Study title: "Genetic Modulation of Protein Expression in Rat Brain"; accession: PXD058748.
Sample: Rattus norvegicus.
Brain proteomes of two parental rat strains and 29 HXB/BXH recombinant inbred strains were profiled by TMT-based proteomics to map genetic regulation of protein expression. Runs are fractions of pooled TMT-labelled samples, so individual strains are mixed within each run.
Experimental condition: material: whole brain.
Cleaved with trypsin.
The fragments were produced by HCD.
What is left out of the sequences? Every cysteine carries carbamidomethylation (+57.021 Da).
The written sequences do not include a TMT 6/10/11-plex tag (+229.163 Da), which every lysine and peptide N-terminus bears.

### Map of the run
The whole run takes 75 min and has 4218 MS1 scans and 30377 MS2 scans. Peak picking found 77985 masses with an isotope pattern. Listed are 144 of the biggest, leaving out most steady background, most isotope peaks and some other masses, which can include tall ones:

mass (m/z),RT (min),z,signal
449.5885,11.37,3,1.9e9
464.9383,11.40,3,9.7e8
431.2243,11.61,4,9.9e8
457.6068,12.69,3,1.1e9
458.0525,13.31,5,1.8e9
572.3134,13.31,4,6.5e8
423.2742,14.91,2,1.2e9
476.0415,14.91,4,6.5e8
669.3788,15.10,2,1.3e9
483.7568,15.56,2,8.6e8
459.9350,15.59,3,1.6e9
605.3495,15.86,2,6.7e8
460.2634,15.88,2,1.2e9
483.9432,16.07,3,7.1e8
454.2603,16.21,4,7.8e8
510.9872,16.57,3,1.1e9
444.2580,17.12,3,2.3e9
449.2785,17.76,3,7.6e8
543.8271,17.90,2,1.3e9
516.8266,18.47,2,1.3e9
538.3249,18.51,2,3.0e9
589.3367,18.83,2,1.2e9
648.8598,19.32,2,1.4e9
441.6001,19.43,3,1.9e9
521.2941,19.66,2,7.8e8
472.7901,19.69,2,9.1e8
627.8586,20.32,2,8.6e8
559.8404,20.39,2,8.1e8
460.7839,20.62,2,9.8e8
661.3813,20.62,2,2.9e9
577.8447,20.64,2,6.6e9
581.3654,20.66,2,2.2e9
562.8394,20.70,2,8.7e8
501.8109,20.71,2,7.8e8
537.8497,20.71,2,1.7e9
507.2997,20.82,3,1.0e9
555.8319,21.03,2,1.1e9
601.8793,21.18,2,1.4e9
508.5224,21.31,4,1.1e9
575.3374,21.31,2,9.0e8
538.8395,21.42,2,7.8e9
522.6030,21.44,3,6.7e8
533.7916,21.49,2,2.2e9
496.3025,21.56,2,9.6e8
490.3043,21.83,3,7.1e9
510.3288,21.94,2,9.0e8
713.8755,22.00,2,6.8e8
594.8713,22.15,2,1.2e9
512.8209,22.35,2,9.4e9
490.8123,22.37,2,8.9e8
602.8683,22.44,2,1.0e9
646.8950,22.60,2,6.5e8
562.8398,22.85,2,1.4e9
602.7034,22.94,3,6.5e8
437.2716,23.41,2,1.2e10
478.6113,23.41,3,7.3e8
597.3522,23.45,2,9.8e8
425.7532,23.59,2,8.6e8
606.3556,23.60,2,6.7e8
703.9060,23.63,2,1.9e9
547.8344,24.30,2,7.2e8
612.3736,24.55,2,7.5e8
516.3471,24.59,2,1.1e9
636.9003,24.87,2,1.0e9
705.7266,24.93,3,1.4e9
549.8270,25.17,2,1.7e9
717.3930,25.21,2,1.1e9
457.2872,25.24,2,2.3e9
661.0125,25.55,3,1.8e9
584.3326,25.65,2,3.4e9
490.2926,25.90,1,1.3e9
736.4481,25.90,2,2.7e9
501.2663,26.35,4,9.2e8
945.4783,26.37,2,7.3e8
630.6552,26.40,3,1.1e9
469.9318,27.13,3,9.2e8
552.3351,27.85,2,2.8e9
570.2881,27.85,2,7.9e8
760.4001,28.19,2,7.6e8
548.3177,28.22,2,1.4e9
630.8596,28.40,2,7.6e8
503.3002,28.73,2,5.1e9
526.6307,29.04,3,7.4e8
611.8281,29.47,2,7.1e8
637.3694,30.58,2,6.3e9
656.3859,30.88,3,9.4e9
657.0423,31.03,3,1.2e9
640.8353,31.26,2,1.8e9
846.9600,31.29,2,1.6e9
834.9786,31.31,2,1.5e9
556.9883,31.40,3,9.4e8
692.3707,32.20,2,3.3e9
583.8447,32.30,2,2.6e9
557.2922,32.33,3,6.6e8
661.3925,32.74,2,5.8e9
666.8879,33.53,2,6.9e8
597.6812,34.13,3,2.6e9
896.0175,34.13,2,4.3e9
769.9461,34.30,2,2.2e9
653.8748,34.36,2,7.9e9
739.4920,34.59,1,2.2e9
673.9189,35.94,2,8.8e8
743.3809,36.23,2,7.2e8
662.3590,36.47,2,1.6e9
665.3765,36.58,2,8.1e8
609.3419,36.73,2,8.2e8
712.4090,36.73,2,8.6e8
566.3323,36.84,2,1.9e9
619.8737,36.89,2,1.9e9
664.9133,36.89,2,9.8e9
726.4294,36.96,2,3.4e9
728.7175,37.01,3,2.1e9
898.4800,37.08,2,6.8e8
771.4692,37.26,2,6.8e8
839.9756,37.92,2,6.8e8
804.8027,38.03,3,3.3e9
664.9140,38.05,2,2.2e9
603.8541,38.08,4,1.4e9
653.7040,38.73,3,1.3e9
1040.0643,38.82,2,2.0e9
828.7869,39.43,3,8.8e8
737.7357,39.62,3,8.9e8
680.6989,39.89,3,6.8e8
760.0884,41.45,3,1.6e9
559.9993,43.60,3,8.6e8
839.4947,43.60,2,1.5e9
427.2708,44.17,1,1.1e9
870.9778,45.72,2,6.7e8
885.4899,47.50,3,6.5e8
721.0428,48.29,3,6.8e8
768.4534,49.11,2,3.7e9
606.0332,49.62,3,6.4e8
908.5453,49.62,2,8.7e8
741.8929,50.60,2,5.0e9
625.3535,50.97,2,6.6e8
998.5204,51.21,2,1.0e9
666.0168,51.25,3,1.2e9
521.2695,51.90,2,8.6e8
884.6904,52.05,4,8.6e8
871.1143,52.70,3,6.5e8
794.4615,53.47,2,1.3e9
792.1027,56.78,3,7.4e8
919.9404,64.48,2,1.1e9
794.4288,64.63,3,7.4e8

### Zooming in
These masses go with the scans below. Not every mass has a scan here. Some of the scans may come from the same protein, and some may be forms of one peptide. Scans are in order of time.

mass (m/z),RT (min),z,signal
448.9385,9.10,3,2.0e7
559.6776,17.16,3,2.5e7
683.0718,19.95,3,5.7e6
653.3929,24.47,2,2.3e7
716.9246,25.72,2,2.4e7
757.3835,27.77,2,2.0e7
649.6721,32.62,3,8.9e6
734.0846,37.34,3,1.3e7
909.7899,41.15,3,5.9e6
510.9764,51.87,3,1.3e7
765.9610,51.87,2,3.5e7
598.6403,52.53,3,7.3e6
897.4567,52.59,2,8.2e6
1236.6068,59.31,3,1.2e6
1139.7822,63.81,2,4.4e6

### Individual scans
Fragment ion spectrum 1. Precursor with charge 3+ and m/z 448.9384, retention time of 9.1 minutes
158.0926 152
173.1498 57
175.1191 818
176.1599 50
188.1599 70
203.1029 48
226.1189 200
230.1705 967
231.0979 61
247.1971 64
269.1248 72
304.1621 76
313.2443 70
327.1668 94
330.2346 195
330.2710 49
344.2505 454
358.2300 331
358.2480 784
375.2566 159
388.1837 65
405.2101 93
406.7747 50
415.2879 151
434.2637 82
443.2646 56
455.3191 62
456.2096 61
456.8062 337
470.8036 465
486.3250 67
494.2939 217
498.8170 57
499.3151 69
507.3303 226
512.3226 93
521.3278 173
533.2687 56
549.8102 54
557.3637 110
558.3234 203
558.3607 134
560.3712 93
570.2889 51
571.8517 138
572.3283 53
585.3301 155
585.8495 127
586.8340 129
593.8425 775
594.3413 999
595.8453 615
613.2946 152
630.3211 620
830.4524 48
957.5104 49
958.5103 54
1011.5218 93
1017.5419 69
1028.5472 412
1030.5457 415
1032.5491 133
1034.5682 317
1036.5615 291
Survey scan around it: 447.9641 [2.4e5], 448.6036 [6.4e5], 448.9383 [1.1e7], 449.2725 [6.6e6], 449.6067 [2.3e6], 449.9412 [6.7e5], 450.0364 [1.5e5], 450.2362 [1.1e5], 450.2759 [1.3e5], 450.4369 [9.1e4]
Labelled peaks: cleaved tag (230.1705) | y(1) (175.1191) | b(2)++ (358.2480) | y(5) (630.3211) | b(4)++ (470.8036) | b(1) (358.2300) | y(6)++ (494.2939) | a(1) (330.2346) | b(5)++ (521.3278) | y(1)-NH3 (158.0926) | y(5)-NH3 (613.2946) | b(6)++ (585.8495) | internal-PQT (327.1668) | b(5)-H2O++ (512.3226) | y(3) (405.2101) | y(2) (304.1621) | y(3)-NH3 (388.1837) | internal-PQTE (456.2096) | y(4) (533.2687) | p-NH3+++ (443.2646) | b(3)++ (406.7747)
Candidate sequences:
* QKPQTER (99%)

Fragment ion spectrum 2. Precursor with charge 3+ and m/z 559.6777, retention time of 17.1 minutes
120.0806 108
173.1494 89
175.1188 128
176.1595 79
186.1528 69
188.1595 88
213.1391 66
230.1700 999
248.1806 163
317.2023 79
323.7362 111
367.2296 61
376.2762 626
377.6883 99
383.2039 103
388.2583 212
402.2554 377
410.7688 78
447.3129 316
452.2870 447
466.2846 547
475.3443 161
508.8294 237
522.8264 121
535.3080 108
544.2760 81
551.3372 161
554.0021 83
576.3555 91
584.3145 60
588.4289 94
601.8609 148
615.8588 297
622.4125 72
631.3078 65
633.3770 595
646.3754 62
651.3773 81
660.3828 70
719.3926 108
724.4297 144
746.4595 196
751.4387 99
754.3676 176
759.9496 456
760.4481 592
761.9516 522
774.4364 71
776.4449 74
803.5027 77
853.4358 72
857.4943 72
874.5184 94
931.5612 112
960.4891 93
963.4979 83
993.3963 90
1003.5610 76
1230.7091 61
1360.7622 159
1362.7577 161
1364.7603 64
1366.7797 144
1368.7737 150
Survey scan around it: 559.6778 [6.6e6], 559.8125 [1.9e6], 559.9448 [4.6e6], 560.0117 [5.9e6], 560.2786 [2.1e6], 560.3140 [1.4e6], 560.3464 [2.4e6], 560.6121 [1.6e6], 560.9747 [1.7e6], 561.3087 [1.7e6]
Labelled peaks: cleaved tag (230.1700) | y(1) (376.2762) | y(4) (633.3770) | b(4)++ (466.2846) | b(3)++ (402.2554) | y(2) (447.3129) | b(7)++ (615.8588) | y(5) (746.4595) | b(6)++ (551.3372) | b(5)++ (522.8264) | b(4) (931.5612) | y(6) (874.5184) | y(3) (576.3555) | p-NH3+++ (554.0021) | b(8)++ (651.3773) | b(1) (317.2023) | b(3) (803.5027) | y(7) (1003.5610) | y(6)-NH3 (857.4943) | b(7) (1230.7091)
Candidate sequences:
* SKEQIGEAK (99%)

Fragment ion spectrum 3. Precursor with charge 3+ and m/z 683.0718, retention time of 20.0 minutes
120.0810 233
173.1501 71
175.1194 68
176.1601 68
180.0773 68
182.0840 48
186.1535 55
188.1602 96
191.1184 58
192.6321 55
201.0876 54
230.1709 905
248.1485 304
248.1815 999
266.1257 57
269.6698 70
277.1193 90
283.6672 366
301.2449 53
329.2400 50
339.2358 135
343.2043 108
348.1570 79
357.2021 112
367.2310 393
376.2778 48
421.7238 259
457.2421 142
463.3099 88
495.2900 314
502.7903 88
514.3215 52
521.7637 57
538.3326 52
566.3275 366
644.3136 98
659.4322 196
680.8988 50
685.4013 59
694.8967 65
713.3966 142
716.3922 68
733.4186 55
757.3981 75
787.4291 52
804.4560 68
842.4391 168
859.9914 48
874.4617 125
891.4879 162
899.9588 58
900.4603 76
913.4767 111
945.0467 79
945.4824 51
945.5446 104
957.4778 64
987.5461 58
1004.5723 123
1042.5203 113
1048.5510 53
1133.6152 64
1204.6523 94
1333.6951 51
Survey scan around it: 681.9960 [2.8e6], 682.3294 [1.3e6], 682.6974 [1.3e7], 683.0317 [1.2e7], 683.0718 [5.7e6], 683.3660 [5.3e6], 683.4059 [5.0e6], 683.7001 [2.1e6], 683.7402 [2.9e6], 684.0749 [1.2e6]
Labelled peaks: cleaved tag (230.1709) | y(4) (659.4322) | y(2) (463.3099) | b(9)++ (694.8967) | a(1) (301.2449) | b(3) (514.3215) | b(1) (329.2400) | y(1) (376.2778) | y(12)++ (859.9914)
Candidate sequences:
* VGQAEESTKPVSK (90%)

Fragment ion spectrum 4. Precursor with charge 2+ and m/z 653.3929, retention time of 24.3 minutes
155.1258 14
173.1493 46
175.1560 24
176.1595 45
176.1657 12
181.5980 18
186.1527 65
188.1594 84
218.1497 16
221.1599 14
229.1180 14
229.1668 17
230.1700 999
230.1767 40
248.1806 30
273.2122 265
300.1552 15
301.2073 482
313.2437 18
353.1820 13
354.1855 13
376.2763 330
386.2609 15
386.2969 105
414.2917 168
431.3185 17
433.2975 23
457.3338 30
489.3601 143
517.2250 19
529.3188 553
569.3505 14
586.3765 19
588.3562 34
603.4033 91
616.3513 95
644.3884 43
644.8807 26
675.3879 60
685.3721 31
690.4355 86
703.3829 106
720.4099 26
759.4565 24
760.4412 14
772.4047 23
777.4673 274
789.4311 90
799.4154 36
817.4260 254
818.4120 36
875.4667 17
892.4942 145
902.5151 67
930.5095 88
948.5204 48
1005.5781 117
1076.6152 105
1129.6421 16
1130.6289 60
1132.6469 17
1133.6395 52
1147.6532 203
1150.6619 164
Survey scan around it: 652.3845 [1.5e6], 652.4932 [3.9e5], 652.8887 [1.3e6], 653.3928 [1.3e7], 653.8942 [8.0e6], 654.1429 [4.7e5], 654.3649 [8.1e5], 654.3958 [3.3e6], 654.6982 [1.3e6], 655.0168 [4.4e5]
Labelled peaks: cleaved tag (230.1700) | b(3) (529.3188) | b(1) (301.2073) | y(1) (376.2763) | y(5) (777.4673) | a(1) (273.2122) | b(6) (817.4260) | b(2) (414.2917) | y(6) (892.4942) | y(2) (489.3601) | y(7) (1005.5781) | b(5) (703.3829) | a(2) (386.2969) | b(4) (616.3513) | y(3) (603.4033) | a(6) (789.4311) | b(7) (930.5095) | y(4) (690.4355) | a(7) (902.5151) | a(5) (675.3879) | p-H2O++ (644.3884) | b(6)-H2O (799.4154) | a(4) (588.3562) | b(5)-H2O (685.3721) | p-NH3++ (644.8807) | y(5)-H2O (759.4565) | y(3)-NH3 (586.3765) | y(6)-NH3 (875.4667) | y(5)-NH3 (760.4412) | internal-ID (229.1180)
Candidate sequences:
* AIDSSNLK (99%)

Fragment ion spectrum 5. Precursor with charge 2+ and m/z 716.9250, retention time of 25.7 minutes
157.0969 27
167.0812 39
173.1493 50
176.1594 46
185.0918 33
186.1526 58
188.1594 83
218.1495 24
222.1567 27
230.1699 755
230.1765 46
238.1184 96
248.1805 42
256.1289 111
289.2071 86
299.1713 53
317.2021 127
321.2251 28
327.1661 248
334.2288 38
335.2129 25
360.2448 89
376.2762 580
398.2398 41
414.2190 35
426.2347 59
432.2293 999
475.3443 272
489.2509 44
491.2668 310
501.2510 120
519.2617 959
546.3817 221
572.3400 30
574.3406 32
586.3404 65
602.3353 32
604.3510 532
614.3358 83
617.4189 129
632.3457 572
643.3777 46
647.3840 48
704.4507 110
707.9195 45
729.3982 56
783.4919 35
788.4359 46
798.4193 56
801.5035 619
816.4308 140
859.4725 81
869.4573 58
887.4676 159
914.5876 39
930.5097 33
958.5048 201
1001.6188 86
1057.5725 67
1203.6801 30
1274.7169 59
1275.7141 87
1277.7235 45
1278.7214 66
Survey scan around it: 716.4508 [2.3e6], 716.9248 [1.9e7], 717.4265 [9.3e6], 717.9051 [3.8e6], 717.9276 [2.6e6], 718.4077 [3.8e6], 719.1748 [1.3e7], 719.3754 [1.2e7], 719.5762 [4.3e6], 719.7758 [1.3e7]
Labelled peaks: b(2) (432.2293) | b(3) (519.2617) | cleaved tag (230.1699) | y(6) (801.5035) | y(1) (376.2762) | b(4) (632.3457) | a(4) (604.3510) | a(3) (491.2668) | y(2) (475.3443) | internal-PSAA (327.1661) | y(3) (546.3817) | b(8) (958.5048) | b(7) (887.4676) | b(6) (816.4308) | y(4) (617.4189) | b(1) (317.2021) | b(3)-H2O (501.2510) | internal-PSA (256.1289) | y(5) (704.4507) | internal-PSA-H2O (238.1184) | a(1) (289.2071) | y(8) (1001.6188) | b(4)-H2O (614.3358) | a(7) (859.4725) | b(9) (1057.5725) | internal-PSAAV (426.2347) | b(7)-H2O (869.4573) | b(5) (729.3982) | b(6)-H2O (798.4193) | a(6) (788.4359) | p-H2O++ (707.9195) | internal-PS-H2O (167.0812) | y(7) (914.5876) | b(2)-H2O (414.2190) | y(6)-H2O (783.4919) | a(8) (930.5097) | internal-PS (185.0918) | internal-PS-CO (157.0969)
Candidate sequences:
* SDSLPSAAVK (99%)

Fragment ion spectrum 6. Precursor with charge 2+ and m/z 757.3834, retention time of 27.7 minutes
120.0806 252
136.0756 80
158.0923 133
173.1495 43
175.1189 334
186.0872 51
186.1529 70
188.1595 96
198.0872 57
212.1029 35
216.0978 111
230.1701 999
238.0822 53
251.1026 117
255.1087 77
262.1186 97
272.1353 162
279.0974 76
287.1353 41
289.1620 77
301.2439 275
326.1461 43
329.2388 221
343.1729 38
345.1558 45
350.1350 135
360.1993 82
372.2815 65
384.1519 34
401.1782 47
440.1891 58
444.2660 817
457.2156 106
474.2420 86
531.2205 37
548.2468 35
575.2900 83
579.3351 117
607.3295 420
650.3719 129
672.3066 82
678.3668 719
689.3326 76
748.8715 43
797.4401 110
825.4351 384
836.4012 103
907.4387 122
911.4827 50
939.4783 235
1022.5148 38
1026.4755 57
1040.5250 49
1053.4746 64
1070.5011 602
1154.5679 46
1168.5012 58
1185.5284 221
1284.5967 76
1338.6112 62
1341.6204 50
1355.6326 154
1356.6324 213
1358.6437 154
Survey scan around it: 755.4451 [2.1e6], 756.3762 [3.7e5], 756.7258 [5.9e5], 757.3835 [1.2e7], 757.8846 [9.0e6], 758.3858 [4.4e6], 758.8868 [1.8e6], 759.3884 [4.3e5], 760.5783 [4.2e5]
Labelled peaks: cleaved tag (230.1701) | b(2) (444.2660) | b(4) (678.3668) | y(9) (1070.5011) | b(3) (607.3295) | b(5) (825.4351) | y(1) (175.1189) | a(1) (301.2439) | imm. F (120.0806) | b(6) (939.4783) | b(1) (329.2388) | y(10) (1185.5284) | y(2)-NH3 (272.1353) | internal-DYA (350.1350) | y(1)-NH3 (158.0923) | a(4) (650.3719) | y(8) (907.4387) | internal-DY-CO (251.1026) | a(3) (579.3351) | internal-NT (216.0978) | a(5) (797.4401) | y(4)-NH3 (457.2156) | y(7) (836.4012) | internal-FN (262.1186) | y(4) (474.2420) | y(5) (575.2900) | y(6)-NH3 (672.3066) | y(3) (360.1993) | imm. Y (136.0756) | y(2) (289.1620) | y(6) (689.3326) | internal-DY (279.0974) | y(9)-NH3 (1053.4746) | y(10)-NH3 (1168.5012) | internal-NT-H2O (198.0872) | internal-NA (186.0872) | a(6) (911.4827) | b(7) (1040.5250) | internal-NTNA (401.1782) | b(8) (1154.5679) | p-NH3++ (748.8715) | internal-TNA (287.1353) | b(7)-H2O (1022.5148) | y(3)-NH3 (343.1729)
Candidate sequences:
* VDYAFNTNANR (99%)

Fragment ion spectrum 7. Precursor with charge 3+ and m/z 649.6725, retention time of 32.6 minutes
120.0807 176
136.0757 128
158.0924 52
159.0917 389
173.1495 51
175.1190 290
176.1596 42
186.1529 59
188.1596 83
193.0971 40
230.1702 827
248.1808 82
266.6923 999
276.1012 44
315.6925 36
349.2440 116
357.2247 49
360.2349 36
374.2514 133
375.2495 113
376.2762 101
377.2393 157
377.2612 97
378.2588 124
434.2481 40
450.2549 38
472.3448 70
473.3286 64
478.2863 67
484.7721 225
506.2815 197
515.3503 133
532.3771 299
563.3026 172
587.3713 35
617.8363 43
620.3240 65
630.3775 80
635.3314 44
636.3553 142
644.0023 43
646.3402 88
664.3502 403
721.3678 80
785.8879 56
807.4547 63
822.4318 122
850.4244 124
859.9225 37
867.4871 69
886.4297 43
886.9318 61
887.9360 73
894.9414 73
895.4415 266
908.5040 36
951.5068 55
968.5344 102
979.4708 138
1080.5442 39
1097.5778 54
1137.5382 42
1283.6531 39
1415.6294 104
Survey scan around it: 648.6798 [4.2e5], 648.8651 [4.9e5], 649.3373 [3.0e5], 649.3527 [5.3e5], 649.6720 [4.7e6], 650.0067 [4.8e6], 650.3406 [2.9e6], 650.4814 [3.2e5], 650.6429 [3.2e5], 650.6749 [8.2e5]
Labelled peaks: y(2)++ (266.6923) | cleaved tag (230.1702) | b(4) (664.3502) | imm. W (159.0917) | y(2) (532.3771) | y(1) (175.1190) | y(6)++ (484.7721) | b(2) (506.2815) | imm. F (120.0807) | b(3) (563.3026) | b(1) (377.2393) | a(4) (636.3553) | b(6) (979.4708) | y(2)-NH3 (515.3503) | imm. Y (136.0757) | b(5) (850.4244) | a(5) (822.4318) | a(1) (349.2440) | b(10) (1415.6294) | y(6) (968.5344) | b(4)-H2O (646.3402) | y(3)-NH3 (630.3775) | y(10)++ (721.3678) | y(5) (867.4871) | a(2) (478.2863) | y(11)++ (785.8879) | y(6)-NH3 (951.5068) | y(7) (1097.5778) | y(1)-NH3 (158.0924) | p-NH3+++ (644.0023) | b(8) (1137.5382) | y(5)++ (434.2481) | y(7)-NH3 (1080.5442) | y(8) (1283.6531) | y(3)-NH3++ (315.6925)
Candidate sequences:
* FEGTWETGYDKR (99%)

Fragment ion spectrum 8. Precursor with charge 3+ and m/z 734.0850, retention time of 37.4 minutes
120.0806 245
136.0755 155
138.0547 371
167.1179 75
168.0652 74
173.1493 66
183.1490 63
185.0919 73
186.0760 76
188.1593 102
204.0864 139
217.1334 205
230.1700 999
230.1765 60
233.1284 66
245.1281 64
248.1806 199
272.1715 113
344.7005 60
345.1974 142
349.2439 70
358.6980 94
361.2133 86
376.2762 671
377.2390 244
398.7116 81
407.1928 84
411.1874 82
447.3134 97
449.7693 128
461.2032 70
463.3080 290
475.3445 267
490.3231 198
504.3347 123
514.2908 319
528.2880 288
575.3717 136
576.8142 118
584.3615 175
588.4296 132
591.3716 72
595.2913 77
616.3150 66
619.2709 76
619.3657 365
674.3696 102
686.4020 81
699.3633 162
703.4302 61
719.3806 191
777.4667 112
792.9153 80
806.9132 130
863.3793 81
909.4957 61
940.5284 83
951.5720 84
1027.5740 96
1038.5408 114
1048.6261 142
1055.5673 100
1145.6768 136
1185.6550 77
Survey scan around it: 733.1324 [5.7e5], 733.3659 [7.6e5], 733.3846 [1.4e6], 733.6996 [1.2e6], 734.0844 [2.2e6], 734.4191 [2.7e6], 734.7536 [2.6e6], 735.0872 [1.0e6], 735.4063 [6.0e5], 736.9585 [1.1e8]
Labelled peaks: cleaved tag (230.1700) | y(1) (376.2762) | b(7)++ (528.2880) | y(2) (475.3445) | imm. F (120.0806) | b(4)-NH3 (699.3633) | b(1) (345.1974) | y(7) (1048.6261) | y(8) (1145.6768) | y(3) (588.4296) | b(12)++ (806.9132) | b(8)++ (576.8142) | b(7)-NH3 (1038.5408) | b(7) (1055.5673) | a(7) (1027.5740) | b(4)++ (358.6980) | y(6) (951.5720) | internal-EPPS (411.1874) | b(5)-NH3++ (398.7116) | internal-PSEF (461.2032) | b(6)-NH3 (909.4957)
Candidate sequences:
* DTNRPLEPPSEFIVK (99%)

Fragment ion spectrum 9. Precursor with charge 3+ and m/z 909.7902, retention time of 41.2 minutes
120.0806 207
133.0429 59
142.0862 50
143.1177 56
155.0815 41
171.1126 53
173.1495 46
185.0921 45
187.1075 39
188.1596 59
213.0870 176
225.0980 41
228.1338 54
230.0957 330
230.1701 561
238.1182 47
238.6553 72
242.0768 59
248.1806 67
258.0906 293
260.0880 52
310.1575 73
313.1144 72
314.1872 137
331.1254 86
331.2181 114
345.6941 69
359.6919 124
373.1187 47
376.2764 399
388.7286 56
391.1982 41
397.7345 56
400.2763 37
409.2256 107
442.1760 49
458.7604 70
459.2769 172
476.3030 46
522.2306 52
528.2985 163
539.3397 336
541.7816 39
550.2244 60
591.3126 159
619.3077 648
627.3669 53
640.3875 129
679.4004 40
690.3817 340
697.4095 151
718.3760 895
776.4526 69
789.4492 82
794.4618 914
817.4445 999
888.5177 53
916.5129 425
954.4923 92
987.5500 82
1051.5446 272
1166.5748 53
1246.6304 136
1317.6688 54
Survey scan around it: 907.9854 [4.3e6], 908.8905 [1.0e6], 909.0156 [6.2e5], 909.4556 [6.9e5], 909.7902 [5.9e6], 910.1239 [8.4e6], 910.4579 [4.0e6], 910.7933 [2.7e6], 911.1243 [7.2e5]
Labelled peaks: b(5) (817.4445) | y(5) (794.4618) | b(4) (718.3760) | b(3) (619.3077) | cleaved tag (230.1701) | b(6) (916.5129) | y(1) (376.2764) | a(4) (690.3817) | y(2) (539.3397) | internal-PC-CO (230.0957) | internal-PC (258.0906) | y(7) (1051.5446) | imm. F (120.0806) | internal-PD (213.0870) | b(2) (459.2769) | a(3) (591.3126) | y(4) (697.4095) | b(10) (1246.6304) | y(3) (640.3875) | b(1) (331.2181) | y(6) (954.4923) | internal-AGSD (331.1254) | a(5) (789.4492) | b(7) (987.5500) | y(5)-H2O (776.4526) | internal-GSD-H2O (242.0768) | imm. C(cam) (133.0429) | y(5)-H2O++ (388.7286) | internal-VA-CO (143.1177) | y(5)++ (397.7345) | internal-VAG (228.1338) | b(11) (1317.6688) | a(6) (888.5177) | y(8) (1166.5748) | internal-VA (171.1126) | internal-GSD (260.0880) | internal-DPC (373.1187) | internal-PD-CO (185.0921) | internal-PG (155.0815) | y(4)-H2O (679.4004)
Candidate sequences:
* TQCVVVAGSDAFPDPCPGTYK (99%)

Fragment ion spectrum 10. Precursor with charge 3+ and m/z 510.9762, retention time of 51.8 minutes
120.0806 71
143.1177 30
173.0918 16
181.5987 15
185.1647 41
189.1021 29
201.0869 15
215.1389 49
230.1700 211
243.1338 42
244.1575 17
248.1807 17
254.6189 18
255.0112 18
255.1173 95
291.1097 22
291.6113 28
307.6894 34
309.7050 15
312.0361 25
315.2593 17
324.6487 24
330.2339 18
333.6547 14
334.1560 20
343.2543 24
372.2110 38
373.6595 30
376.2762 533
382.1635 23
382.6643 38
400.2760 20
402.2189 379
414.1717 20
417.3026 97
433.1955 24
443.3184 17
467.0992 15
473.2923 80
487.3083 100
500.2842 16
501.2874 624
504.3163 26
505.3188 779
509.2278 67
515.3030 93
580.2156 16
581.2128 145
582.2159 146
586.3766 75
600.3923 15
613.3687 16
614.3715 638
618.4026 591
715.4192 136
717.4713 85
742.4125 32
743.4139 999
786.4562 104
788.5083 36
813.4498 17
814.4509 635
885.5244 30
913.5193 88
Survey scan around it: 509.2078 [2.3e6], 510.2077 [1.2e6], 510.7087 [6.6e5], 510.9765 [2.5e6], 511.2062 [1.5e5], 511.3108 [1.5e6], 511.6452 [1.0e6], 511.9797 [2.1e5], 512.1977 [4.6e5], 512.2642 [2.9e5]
Labelled peaks: b(5) (743.4139) | y(2) (505.3188) | b(4) (614.3715) | b(6) (814.4509) | b(3) (501.2874) | y(3) (618.4026) | y(1) (376.2762) | b(2) (402.2189) | cleaved tag (230.1700) | a(5) (715.4192) | a(6) (786.4562) | y(2)-H2O (487.3083) | b(7) (913.5193) | y(4) (717.4713) | a(3) (473.2923) | a(4) (586.3766) | internal-LE-CO (215.1389) | internal-LE (243.1338) | y(5) (788.5083) | a(7) (885.5244) | y(2)-H2O++ (244.1575) | internal-EA-CO (173.0918) | y(3)-H2O (600.3923) | internal-EA (201.0869) | y(3)++ (309.7050)
Candidate sequences:
* GDVLEAVLEK (99%)

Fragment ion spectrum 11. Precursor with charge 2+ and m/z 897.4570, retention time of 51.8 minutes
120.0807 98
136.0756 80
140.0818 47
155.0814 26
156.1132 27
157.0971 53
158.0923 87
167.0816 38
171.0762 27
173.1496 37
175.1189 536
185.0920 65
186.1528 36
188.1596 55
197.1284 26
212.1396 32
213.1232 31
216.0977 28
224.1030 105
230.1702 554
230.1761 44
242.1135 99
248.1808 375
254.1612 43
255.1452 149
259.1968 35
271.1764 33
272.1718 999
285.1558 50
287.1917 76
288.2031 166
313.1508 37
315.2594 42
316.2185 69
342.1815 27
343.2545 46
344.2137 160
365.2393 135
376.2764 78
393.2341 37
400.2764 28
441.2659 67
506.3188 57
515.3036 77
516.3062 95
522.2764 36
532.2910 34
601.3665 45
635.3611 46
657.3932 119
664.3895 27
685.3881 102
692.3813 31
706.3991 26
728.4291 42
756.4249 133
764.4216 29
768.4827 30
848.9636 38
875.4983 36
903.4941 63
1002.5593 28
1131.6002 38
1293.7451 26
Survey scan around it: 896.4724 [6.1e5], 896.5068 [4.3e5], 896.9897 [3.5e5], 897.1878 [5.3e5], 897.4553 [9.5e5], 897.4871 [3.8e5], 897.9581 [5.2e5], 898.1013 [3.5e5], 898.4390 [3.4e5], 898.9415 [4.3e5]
Labelled peaks: y(2) (272.1718) | cleaved tag (230.1702) | y(1) (175.1189) | b(2) (344.2137) | y(2)-NH3 (255.1452) | b(6) (756.4249) | a(5) (657.3932) | b(5) (685.3881) | imm. F (120.0807) | y(1)-NH3 (158.0923) | b(1) (287.1917) | a(2) (316.2185) | b(3) (441.2659) | b(7) (903.4941) | y(2)-H2O (254.1612) | a(6) (728.4291) | b(9) (1131.6002) | a(7) (875.4983) | a(1) (259.1968) | b(8) (1002.5593) | internal-PPF (342.1815) | internal-GP (155.0814)
Candidate sequences:
* GGPPFAFVEFEDPR (99%)

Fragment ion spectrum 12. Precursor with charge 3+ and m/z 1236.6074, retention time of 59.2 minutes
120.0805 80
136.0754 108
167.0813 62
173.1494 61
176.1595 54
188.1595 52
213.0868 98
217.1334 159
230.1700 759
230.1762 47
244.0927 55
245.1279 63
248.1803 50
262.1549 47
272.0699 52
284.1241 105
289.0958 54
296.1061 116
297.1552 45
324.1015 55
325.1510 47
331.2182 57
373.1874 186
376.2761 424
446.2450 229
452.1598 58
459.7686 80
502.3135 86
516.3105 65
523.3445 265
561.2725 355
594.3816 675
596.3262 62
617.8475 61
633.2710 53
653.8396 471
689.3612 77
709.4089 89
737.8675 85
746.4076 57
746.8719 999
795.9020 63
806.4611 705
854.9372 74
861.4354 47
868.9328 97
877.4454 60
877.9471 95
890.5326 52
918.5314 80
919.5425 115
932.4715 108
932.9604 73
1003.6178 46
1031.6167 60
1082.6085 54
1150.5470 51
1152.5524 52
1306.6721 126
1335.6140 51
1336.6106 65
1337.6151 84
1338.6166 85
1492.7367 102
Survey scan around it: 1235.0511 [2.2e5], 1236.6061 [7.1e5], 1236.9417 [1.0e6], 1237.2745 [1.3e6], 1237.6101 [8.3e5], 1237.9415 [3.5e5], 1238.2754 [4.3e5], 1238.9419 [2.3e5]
Labelled peaks: b(9)++ (746.8719) | cleaved tag (230.1700) | y(5) (806.4611) | y(3) (594.3816) | b(7)++ (653.8396) | y(1) (376.2761) | b(3) (561.2725) | y(2) (523.3445) | b(2) (446.2450) | internal-PFQ (373.1874) | internal-PF-CO (217.1334) | b(7) (1306.6721) | internal-CY-CO (296.1061) | y(6) (919.5425) | imm. Y (136.0754) | internal-ADP (284.1241) | b(9) (1492.7367) | internal-DP (213.0868) | b(11)++ (868.9328) | y(4) (709.4089) | b(9)-H2O++ (737.8675) | b(4)++ (459.7686) | b(4) (918.5314) | imm. F (120.0805) | b(8)++ (689.3612) | b(12)++ (932.9604) | b(5)++ (516.3105) | internal-PF (245.1279) | b(6)++ (596.3262) | b(5) (1031.6167) | internal-QCY (452.1598) | internal-DKIC (746.4076) | b(1) (331.2182) | internal-CY (324.1015) | internal-EN (244.0927) | internal-QC (289.0958) | y(7) (1082.6085) | internal-PFQME (633.2710) | a(4) (890.5326) | a(5) (1003.6178)
Candidate sequences:
* TDDKICDADPFQMENVQCYLPDAFK (99%)

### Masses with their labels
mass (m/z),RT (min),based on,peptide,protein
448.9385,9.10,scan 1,QKPQTER,Tut1
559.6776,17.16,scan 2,SKEQIGEAK,Ank2
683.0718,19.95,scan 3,VGQAEESTKPVSK,Nup214
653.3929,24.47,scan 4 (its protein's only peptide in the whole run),AIDSSNLK,Pcid2 (rests on one peptide)
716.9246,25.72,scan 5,SDSLPSAAVK,Rtn3
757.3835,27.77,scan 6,VDYAFNTNANR,Adgrl1
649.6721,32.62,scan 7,FEGTWETGYDKR,Adgrl1
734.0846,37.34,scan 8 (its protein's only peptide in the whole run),DTNRPLEPPSEFIVK,Cdh11 (rests on one peptide)
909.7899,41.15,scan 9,TQCVVVAGSDAFPDPCPGTYK,Adgrl1
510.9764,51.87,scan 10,GDVLEAVLEK,Rtn3
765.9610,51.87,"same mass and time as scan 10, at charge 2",GDVLEAVLEK,Rtn3
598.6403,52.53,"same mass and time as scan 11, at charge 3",GGPPFAFVEFEDPR,Srsf1
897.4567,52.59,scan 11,GGPPFAFVEFEDPR,Srsf1
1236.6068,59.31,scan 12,TDDKICDADPFQMENVQCYLPDAFK,Adgrl1
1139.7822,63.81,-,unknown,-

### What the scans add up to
- Scans 5 and 10: 2 peptides of Reticulon-3 (Rtn3, Q6RJR6). These scans cover residues 462-471 and 598-607 of its 940 residues.
- Scans 6, 7, 9 and 12: 4 peptides of Adhesion G protein-coupled receptor L1 (Adgrl1, O88917). These scans cover residues 66-90, 100-120, 302-313 and 344-354 of its 1515 residues.